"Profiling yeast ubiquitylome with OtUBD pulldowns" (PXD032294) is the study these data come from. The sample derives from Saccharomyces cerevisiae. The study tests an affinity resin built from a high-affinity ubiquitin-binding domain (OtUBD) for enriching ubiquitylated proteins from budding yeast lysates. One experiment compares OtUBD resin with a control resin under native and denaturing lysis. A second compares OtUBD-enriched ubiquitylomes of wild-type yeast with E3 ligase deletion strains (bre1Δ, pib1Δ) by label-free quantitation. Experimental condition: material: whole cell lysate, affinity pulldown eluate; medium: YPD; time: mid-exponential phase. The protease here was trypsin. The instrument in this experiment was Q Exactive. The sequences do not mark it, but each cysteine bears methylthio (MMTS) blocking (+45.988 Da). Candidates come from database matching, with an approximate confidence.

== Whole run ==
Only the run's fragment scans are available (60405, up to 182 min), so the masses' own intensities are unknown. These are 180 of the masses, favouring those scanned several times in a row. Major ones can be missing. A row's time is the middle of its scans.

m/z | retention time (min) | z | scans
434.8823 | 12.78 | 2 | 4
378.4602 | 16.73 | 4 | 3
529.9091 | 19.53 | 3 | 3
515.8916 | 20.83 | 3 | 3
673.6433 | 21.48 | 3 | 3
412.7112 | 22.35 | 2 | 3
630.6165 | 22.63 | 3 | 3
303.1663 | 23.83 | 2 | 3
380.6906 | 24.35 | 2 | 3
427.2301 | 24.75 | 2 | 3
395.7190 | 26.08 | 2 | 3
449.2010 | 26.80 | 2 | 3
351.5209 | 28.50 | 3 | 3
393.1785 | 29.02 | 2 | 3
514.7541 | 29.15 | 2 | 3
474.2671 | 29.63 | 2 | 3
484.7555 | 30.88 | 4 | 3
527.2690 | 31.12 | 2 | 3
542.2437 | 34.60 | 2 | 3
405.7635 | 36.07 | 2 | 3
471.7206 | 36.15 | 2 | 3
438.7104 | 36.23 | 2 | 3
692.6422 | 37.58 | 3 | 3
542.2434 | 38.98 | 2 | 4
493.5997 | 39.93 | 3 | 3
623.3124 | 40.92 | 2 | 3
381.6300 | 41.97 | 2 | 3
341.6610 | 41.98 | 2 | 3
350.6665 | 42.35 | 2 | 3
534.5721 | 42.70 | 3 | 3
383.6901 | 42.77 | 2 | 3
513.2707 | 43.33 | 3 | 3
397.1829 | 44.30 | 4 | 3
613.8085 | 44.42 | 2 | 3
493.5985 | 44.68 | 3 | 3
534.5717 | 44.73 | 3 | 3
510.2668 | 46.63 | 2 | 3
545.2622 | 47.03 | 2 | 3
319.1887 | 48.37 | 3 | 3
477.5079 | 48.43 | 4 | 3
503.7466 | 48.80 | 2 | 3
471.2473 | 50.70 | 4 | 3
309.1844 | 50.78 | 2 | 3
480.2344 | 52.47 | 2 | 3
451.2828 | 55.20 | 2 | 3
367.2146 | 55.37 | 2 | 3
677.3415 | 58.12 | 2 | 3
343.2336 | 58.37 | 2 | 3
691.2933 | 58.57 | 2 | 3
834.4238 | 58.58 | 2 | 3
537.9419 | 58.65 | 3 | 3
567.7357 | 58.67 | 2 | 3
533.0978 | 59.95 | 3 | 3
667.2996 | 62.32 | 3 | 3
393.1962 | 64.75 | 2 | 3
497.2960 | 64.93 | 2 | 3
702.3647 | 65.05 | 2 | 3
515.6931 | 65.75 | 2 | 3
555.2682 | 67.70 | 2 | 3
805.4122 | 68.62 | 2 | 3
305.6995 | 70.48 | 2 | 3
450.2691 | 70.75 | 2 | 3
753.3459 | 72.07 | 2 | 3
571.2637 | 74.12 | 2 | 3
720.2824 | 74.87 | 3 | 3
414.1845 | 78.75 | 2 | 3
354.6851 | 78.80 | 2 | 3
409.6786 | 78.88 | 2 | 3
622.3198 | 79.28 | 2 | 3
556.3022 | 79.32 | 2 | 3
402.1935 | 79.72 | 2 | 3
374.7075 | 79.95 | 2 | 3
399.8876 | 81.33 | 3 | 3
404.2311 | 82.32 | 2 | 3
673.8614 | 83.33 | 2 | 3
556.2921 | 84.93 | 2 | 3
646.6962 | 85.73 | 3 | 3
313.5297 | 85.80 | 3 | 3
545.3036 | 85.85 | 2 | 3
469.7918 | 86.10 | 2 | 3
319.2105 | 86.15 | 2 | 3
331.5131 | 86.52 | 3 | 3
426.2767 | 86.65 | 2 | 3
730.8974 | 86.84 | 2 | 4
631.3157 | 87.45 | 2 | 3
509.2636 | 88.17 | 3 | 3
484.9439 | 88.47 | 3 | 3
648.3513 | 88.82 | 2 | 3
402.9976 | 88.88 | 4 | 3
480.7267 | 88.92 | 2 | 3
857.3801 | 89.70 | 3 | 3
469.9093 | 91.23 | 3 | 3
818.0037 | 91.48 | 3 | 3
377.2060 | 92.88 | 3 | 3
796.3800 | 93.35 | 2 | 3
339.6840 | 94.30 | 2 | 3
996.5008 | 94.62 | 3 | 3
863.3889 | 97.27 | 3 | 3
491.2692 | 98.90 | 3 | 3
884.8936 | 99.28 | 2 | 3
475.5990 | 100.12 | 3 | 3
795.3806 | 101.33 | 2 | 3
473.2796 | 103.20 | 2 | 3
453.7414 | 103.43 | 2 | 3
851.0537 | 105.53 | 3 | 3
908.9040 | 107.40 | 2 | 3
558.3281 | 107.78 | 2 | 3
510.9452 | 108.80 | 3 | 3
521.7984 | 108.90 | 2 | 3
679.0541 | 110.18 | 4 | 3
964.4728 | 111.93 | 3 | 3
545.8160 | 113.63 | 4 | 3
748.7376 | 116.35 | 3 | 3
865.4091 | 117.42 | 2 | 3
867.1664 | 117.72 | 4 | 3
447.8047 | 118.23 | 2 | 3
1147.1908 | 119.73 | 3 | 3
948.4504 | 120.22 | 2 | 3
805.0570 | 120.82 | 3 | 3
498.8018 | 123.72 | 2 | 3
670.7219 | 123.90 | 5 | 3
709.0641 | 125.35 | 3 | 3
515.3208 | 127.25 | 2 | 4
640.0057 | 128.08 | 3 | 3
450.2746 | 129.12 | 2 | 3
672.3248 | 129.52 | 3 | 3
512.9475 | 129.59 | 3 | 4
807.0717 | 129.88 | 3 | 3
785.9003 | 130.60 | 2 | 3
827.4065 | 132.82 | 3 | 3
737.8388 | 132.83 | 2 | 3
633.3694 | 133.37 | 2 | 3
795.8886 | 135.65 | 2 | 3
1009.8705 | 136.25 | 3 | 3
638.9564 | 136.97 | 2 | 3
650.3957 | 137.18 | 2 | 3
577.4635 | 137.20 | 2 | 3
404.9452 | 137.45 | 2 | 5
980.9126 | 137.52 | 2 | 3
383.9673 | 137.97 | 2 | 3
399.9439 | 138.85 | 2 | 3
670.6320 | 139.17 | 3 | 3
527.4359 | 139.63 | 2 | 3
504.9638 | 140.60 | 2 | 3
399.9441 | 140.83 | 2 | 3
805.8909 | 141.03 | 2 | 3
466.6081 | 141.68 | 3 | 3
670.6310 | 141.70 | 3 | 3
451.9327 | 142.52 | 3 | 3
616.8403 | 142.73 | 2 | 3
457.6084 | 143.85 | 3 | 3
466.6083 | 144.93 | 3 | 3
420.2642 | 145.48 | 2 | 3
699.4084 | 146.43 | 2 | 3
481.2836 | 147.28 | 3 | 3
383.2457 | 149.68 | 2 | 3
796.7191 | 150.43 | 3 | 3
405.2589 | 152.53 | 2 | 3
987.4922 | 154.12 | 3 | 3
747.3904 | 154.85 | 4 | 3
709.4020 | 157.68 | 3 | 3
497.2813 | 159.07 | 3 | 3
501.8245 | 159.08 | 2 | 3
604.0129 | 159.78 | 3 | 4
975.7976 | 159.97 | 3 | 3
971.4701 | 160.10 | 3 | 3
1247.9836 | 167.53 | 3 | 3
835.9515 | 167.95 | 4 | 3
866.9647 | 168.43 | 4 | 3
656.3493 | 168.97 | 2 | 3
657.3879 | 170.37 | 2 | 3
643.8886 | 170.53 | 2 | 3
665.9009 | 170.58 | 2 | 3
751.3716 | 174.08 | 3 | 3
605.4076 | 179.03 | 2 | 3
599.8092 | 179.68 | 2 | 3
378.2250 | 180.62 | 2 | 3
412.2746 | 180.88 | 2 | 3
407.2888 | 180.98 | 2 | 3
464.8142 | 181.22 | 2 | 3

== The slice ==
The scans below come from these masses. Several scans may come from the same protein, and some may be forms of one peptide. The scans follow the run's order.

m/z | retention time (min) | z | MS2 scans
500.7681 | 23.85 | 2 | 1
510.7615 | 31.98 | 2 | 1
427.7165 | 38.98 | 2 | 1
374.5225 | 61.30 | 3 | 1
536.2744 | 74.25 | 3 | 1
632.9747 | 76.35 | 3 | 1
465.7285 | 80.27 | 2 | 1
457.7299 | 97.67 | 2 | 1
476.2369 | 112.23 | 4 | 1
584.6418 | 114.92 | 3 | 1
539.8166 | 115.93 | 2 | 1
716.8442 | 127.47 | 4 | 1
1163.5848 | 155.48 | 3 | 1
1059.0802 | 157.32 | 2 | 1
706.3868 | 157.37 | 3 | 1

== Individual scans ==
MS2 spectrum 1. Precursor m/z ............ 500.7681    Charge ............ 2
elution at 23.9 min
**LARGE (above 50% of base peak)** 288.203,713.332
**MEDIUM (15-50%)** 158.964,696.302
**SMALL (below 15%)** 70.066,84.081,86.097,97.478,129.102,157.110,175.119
Ion assignments:
175.119  y1
288.203  y2
713.332  b7
157.110  y1-H2O
696.302  b7-NH3
86.097  L/I immonium
Shortlist:
1. RQNAAGDIR (confidence 90%)

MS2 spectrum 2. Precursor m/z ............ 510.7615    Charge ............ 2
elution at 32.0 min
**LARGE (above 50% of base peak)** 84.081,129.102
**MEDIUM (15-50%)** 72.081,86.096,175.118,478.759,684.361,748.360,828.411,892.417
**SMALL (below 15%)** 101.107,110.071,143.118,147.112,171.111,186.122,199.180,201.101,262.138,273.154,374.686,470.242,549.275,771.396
Ion assignments:
175.118  y1
748.360  y6
374.686  y6++
892.417  y8
186.122  b2
273.154  b3
684.361  y6-CH4SO
771.396  y7-CH4SO
828.411  y8-CH4SO
101.107  a1
478.759  precursor-CH4SO++
84.081  K-NH3 immonium
86.096  L/I immonium
Shortlist:
1. KGSPLTM(+15.99)DR (confidence 99%)

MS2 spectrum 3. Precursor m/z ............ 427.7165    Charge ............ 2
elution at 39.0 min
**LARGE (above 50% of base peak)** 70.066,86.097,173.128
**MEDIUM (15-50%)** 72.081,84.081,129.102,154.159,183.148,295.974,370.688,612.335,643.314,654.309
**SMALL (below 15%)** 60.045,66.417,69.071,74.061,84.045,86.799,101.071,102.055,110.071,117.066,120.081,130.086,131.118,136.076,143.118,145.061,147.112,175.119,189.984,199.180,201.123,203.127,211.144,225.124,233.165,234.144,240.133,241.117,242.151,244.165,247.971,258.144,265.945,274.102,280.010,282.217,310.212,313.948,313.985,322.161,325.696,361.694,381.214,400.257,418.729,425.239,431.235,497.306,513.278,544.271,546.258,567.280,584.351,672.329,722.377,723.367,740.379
Ion assignments:
147.112  y1
234.144  y2
381.214  y3
567.280  y5
654.309  y6
201.123  b2
129.102  y1-H2O
130.086  y1-NH3
74.061  a1
173.128  a2
274.102  SGE internal
60.045  S immonium
72.081  V immonium
84.045  E-H2O immonium
84.081  K-NH3 immonium
102.055  E immonium
120.081  F immonium
Shortlist:
1. TVSGEFSK (confidence 98%)

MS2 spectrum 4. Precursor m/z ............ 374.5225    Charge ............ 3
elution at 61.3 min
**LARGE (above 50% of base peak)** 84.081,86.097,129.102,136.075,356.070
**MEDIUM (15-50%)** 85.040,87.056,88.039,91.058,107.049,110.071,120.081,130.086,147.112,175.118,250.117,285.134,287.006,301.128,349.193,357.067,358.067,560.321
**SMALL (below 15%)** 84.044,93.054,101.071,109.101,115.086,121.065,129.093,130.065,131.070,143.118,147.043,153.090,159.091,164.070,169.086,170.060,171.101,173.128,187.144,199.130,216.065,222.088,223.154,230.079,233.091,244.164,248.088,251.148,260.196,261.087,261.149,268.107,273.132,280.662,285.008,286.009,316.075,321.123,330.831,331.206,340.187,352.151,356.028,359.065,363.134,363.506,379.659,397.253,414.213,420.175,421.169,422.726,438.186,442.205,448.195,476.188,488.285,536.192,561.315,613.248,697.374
Ion assignments:
147.112  y1
260.196  y2
397.253  y3
199.130  y3++
560.321  y4
280.662  y4++
697.374  y5
349.193  y5++
422.726  y6++
129.102  y1-H2O
130.086  y1-NH3
414.213  y6-NH3++
261.087  b2-NH3
87.056  a1
250.117  a2
438.186  HYH internal
448.195  YFH internal
84.081  K-NH3 immonium
86.097  L/I immonium
110.071  H immonium
120.081  F immonium
136.075  Y immonium
Shortlist:
1. NYFHYHIK (confidence 99%)

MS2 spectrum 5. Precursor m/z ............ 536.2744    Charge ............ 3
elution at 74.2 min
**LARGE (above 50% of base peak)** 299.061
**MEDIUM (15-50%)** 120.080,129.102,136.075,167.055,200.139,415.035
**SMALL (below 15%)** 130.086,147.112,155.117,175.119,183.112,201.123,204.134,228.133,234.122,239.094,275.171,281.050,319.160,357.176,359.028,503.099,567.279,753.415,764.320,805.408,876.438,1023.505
Ion assignments:
147.112  y1
805.408  y7
876.438  y8
1023.505  y9
228.133  b2
357.176  b3
129.102  y1-H2O
130.086  y1-NH3
567.279  b5-NH3
200.139  a2
120.080  F immonium
Shortlist:
1. NIEVQFASEEANKK (confidence 90%)

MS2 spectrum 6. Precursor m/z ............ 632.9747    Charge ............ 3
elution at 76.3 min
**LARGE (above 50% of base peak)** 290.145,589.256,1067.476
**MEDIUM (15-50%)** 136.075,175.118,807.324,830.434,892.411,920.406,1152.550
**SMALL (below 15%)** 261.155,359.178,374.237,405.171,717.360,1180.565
Ion assignments:
175.118  y1
290.145  y2
405.171  y3
589.256  y5
359.178  y6++
830.434  y7
807.324  b6
920.406  b7
1067.476  b8
1180.565  b9
892.411  a7
136.075  Y immonium
Shortlist:
1. YRDEENIFIKPSN(+0.98)DR (confidence 99%)

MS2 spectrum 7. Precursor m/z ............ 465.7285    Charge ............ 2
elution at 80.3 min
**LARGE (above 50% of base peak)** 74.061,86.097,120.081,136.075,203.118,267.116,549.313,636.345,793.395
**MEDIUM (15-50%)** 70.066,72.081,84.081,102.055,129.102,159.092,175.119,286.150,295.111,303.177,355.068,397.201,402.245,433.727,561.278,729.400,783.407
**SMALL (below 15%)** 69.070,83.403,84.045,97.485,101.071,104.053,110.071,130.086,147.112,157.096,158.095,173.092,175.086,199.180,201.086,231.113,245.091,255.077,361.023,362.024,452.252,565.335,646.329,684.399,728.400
Ion assignments:
175.119  y1
303.177  y2
402.245  y3
549.313  y4
636.345  y5
783.407  y6
295.111  b2
158.095  y1-NH3
286.150  y2-NH3
231.113  b2-CH4SO
267.116  a2
433.727  precursor-CH4SO++
72.081  V immonium
84.045  Q-NH3 immonium
101.071  Q immonium
104.053  M immonium
120.081  F immonium
Shortlist:
1. M(+15.99)FSFVQR (confidence 99%)

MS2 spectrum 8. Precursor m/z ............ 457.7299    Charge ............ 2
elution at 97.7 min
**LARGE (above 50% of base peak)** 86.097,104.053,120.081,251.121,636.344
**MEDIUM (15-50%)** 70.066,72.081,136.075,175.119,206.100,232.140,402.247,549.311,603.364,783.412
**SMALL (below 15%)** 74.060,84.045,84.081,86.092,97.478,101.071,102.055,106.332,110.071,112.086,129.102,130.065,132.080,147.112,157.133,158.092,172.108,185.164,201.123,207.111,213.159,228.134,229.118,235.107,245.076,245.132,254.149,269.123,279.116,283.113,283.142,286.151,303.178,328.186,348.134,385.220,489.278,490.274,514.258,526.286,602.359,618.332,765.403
Compared with scan 7, this peptide measures about 16.00 Da lighter. The peaks in common include that scan's y1, y2, y3, y4, y5 and y6. Shifted by that mass: that scan's b2 to 279.116.
Ion assignments:
175.119  y1
303.178  y2
402.247  y3
549.311  y4
636.344  y5
783.412  y6
279.116  b2
158.092  y1-NH3
286.151  y2-NH3
385.220  y3-NH3
618.332  y5-H2O
765.403  y6-H2O
348.134  b3-H2O
251.121  a2
207.111  FS-CO internal
228.134  VQ internal
235.107  FS internal
72.081  V immonium
84.045  Q-NH3 immonium
101.071  Q immonium
104.053  M immonium
112.086  R-NH3 immonium
120.081  F immonium
Shortlist:
1. MFSFVQR (confidence 99%)

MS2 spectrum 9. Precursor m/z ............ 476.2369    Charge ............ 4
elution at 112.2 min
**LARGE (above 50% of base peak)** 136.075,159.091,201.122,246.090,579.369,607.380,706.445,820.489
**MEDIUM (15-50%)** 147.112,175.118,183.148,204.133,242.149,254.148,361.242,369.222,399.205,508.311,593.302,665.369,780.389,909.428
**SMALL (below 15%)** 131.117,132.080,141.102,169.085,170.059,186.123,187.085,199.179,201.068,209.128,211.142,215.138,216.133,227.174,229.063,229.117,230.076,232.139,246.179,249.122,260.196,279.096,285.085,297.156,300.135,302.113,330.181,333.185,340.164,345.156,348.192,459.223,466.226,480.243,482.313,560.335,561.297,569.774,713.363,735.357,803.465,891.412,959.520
Ion assignments:
147.112  y1
204.133  y2
480.243  y4
665.369  y6
333.185  y6++
780.389  y7
909.428  y8
216.133  b2
466.226  b4
186.123  y2-H2O
891.412  y8-H2O
561.297  b5-H2O
136.075  Y immonium
159.091  W immonium
Shortlist:
1. SKYSIWDIEDGKFEGK (confidence 99%)

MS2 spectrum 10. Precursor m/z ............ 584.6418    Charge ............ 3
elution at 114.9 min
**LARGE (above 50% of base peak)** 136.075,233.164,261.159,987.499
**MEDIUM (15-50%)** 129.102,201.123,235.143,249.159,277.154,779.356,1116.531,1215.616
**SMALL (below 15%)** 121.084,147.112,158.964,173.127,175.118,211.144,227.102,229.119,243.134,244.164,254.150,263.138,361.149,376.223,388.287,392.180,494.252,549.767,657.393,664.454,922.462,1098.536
Ion assignments:
147.112  y1
388.287  y3
987.499  y8
494.252  y8++
1116.531  y9
1215.616  y10
261.159  b2
129.102  y1-H2O
1098.536  y9-H2O
549.767  y9-H2O++
233.164  a2
201.123  VE-CO internal
227.102  EP internal
229.119  VE internal
235.143  YV-CO internal
243.134  EL internal
249.159  LY-CO internal
263.138  YV internal
277.154  LY internal
376.223  LYV internal
392.180  YVE internal
136.075  Y immonium
Shortlist:
1. LFLYVEPEDEELKK (confidence 90%)

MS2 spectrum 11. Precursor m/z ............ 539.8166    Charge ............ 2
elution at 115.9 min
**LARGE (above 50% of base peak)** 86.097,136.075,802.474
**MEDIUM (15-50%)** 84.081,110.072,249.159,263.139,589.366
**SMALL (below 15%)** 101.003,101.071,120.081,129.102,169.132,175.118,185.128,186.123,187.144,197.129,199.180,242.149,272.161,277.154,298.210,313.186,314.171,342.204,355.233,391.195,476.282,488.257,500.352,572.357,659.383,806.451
Ion assignments:
175.118  y1
476.282  y4
589.366  y5
802.474  y7
277.154  b2
391.195  b3
249.159  a2
86.097  L/I immonium
136.075  Y immonium
Shortlist:
1. YINVLSITR (confidence 98%)

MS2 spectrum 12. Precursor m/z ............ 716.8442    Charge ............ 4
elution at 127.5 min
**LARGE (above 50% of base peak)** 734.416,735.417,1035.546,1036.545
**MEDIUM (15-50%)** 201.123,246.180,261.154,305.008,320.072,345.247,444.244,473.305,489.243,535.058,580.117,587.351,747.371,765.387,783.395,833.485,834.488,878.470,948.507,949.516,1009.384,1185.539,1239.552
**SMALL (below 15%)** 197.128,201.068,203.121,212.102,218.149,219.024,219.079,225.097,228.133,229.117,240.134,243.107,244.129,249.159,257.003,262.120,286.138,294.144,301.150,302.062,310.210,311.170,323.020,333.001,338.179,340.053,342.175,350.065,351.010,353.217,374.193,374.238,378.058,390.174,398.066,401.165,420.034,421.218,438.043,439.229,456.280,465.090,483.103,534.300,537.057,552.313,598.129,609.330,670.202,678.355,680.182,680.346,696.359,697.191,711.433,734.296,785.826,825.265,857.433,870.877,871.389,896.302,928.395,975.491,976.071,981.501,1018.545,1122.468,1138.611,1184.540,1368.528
Ion assignments:
261.154  y2
374.238  y3
473.305  y4
981.501  y8
785.826  y13++
870.877  y15++
928.395  y16++
225.097  b2
338.179  b3
439.229  b4
552.313  b5
609.330  b6
696.359  b7
783.395  b8
244.129  y2-NH3
456.280  y4-NH3
421.218  b4-H2O
534.300  b5-H2O
678.355  b7-H2O
765.387  b8-H2O
878.470  b9-H2O
Shortlist:
1. SHITLGSSILDGLDDEDDEHNQVLNK (confidence 99%)

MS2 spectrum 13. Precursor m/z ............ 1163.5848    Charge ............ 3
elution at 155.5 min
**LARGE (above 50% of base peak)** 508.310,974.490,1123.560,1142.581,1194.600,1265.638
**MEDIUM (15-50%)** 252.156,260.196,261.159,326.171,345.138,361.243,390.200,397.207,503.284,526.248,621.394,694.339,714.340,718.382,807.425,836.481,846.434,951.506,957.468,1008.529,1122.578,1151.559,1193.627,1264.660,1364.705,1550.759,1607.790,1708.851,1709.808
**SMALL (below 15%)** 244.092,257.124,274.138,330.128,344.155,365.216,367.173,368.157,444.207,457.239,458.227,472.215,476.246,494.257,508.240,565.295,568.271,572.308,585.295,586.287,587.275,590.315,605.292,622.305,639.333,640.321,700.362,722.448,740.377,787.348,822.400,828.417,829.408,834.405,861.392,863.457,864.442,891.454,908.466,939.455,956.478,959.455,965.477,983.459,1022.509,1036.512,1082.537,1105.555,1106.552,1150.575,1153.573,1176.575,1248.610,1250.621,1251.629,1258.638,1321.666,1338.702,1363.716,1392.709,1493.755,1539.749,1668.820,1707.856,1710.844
Ion assignments:
260.196  y2
361.243  y3
508.310  y4
621.394  y5
722.448  y6
836.481  y7
951.506  y8
1008.529  y9
1123.560  y10
1194.600  y11
1265.638  y12
1364.705  y13
1493.755  y14
1550.759  y15
1607.790  y16
1708.851  y17
261.159  b2
390.200  b3
503.284  b4
590.315  b5
718.382  b6
846.434  b7
974.490  b8
1142.581  b10
1338.702  b12
1105.555  y10-H2O
1176.575  y11-H2O
1248.610  y12-NH3
572.308  b5-H2O
700.362  b6-H2O
828.417  b7-H2O
829.408  b7-NH3
956.478  b8-H2O
957.468  b8-NH3
1321.666  b12-NH3
244.092  GGE internal
257.124  QQ internal
326.171  PVE internal
330.128  EAE internal
344.155  SQQ internal
345.138  TGGE internal
365.216  PAPV internal
397.207  APVE internal
444.207  DNTL internal
457.239  LSQQ internal
472.215  SQQQ internal
476.246  NTLF internal
494.257  PAPVE internal
526.248  PVEAE internal
565.295  PAPVEA internal
639.333  PVEAEI internal
1106.552  y10-H2O iso1
Shortlist:
1. FIELSQQQPAPVEAEITGGEVAAN(+0.98)GDNTLFTIK (confidence 98%)

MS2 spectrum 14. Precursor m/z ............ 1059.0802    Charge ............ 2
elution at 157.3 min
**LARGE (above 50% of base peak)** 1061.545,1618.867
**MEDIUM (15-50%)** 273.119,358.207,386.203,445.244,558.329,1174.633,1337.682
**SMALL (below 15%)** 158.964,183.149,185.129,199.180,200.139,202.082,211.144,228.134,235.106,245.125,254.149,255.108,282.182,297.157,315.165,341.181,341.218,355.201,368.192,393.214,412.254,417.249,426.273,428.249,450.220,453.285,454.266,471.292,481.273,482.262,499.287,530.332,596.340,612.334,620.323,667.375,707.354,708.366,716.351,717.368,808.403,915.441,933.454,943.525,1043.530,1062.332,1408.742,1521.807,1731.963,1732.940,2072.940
Ion assignments:
450.220  y4
620.323  y6
707.354  y7
808.403  y8
1061.545  y11
1174.633  y12
1337.682  y13
1408.742  y14
1521.807  y15
1618.867  y16
1731.963  y17
273.119  b3
386.203  b4
499.287  b5
596.340  b6
943.525  b9
1043.530  y11-H2O
255.108  b3-H2O
368.192  b4-H2O
481.273  b5-H2O
482.262  b5-NH3
245.125  a3
358.207  a4
471.292  a5
183.149  LP-CO internal
185.129  IA internal
200.139  NI-CO internal
202.082  SN internal
211.144  LP internal
228.134  NI internal
235.106  AY internal
254.149  PGV internal
282.182  PIA internal
297.157  SNI-H2O internal
315.165  SNI internal
341.218  NIL internal
428.249  SNIL internal
445.244  PIAY internal
558.329  PIAYI internal
Shortlist:
1. ASNILPIAYIPGVTSGLSTDK (confidence 99%)

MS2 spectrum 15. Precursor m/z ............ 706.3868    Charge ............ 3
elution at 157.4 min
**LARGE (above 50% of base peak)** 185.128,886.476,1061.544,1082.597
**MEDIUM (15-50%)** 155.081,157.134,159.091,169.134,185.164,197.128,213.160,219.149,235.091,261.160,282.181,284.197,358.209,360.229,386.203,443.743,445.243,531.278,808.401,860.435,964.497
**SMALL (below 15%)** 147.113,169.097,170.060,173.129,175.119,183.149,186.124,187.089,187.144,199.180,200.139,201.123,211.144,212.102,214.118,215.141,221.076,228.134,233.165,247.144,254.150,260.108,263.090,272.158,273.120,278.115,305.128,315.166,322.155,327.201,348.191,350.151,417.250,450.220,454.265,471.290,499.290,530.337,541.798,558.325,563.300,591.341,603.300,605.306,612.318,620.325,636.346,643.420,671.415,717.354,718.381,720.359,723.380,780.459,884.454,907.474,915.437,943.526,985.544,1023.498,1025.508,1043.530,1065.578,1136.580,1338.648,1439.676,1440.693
The same neutral mass as scan 14, at another charge and at about the same time. Shared peaks include scan 14's b3, b4, b5, b9, y4, y6, y8 and y11.
Ion assignments:
147.113  y1
450.220  y4
563.300  y5
620.325  y6
808.401  y8
907.474  y9
964.497  y10
1061.544  y11
531.278  y11++
273.120  b3
386.203  b4
499.290  b5
780.459  b8
943.526  b9
603.300  y6-NH3
1043.530  y11-H2O
358.209  a4
471.290  a5
254.150  PGV internal
282.181  PIA internal
315.166  SNI internal
348.191  IAY internal
445.243  PIAY internal
558.325  PIAYI internal
Shortlist:
1. ASNILPIAYIPGVTSGLSTDK (confidence 99%)

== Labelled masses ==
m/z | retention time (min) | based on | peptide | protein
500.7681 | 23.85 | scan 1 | RQNAAGDIR | OPY2
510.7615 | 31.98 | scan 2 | KGSPLTM(+15.99)DR | ARC35
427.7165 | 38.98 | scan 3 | TVSGEFSK | FMP27
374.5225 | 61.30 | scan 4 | NYFHYHIK | ARC35
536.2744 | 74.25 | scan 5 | NIEVQFASEEANKK | LAM6
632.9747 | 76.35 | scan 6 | YRDEENIFIKPSN(+0.98)DR | ARC35
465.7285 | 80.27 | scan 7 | M(+15.99)FSFVQR | SPC3
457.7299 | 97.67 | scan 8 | MFSFVQR | SPC3
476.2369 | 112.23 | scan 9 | SKYSIWDIEDGKFEGK | SPC3
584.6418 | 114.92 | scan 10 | LFLYVEPEDEELKK | FMP27
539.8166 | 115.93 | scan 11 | YINVLSITR | LAM6
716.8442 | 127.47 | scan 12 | SHITLGSSILDGLDDEDDEHNQVLNK | OPY2
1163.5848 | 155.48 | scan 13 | FIELSQQQPAPVEAEITGGEVAAN(+0.98)GDNTLFTIK | ARC35
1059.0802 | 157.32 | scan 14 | ASNILPIAYIPGVTSGLSTDK | OPY2
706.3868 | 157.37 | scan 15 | ASNILPIAYIPGVTSGLSTDK | OPY2

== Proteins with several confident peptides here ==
- Scans 1, 12, 14 and 15: 3 peptides of Protein OPY2 (OPY2, Q06810). These scans cover residues 196-216 and 227-261 of its 360 residues.
- Scans 2, 4, 6 and 13: 4 peptides of Actin-related protein 2/3 complex subunit 2 (ARC35, P53731). These scans cover residues 24-32, 139-186 and 281-288 of its 342 residues.
- Scans 3 and 10: 2 peptides of Protein FMP27, mitochondrial (FMP27, Q06179). These scans cover residues 1768-1775 and 2242-2255 of its 2628 residues.
- Scans 5 and 11: 2 peptides of Membrane-anchored lipid-binding protein LAM6 (LAM6, Q08001). These scans cover residues 152-165 and 494-502 of its 693 residues.
- Scans 7, 8 and 9: 2 peptides of Signal peptidase complex subunit 3 (SPC3, Q12133). These scans cover residues 1-7 and 133-148 of its 184 residues.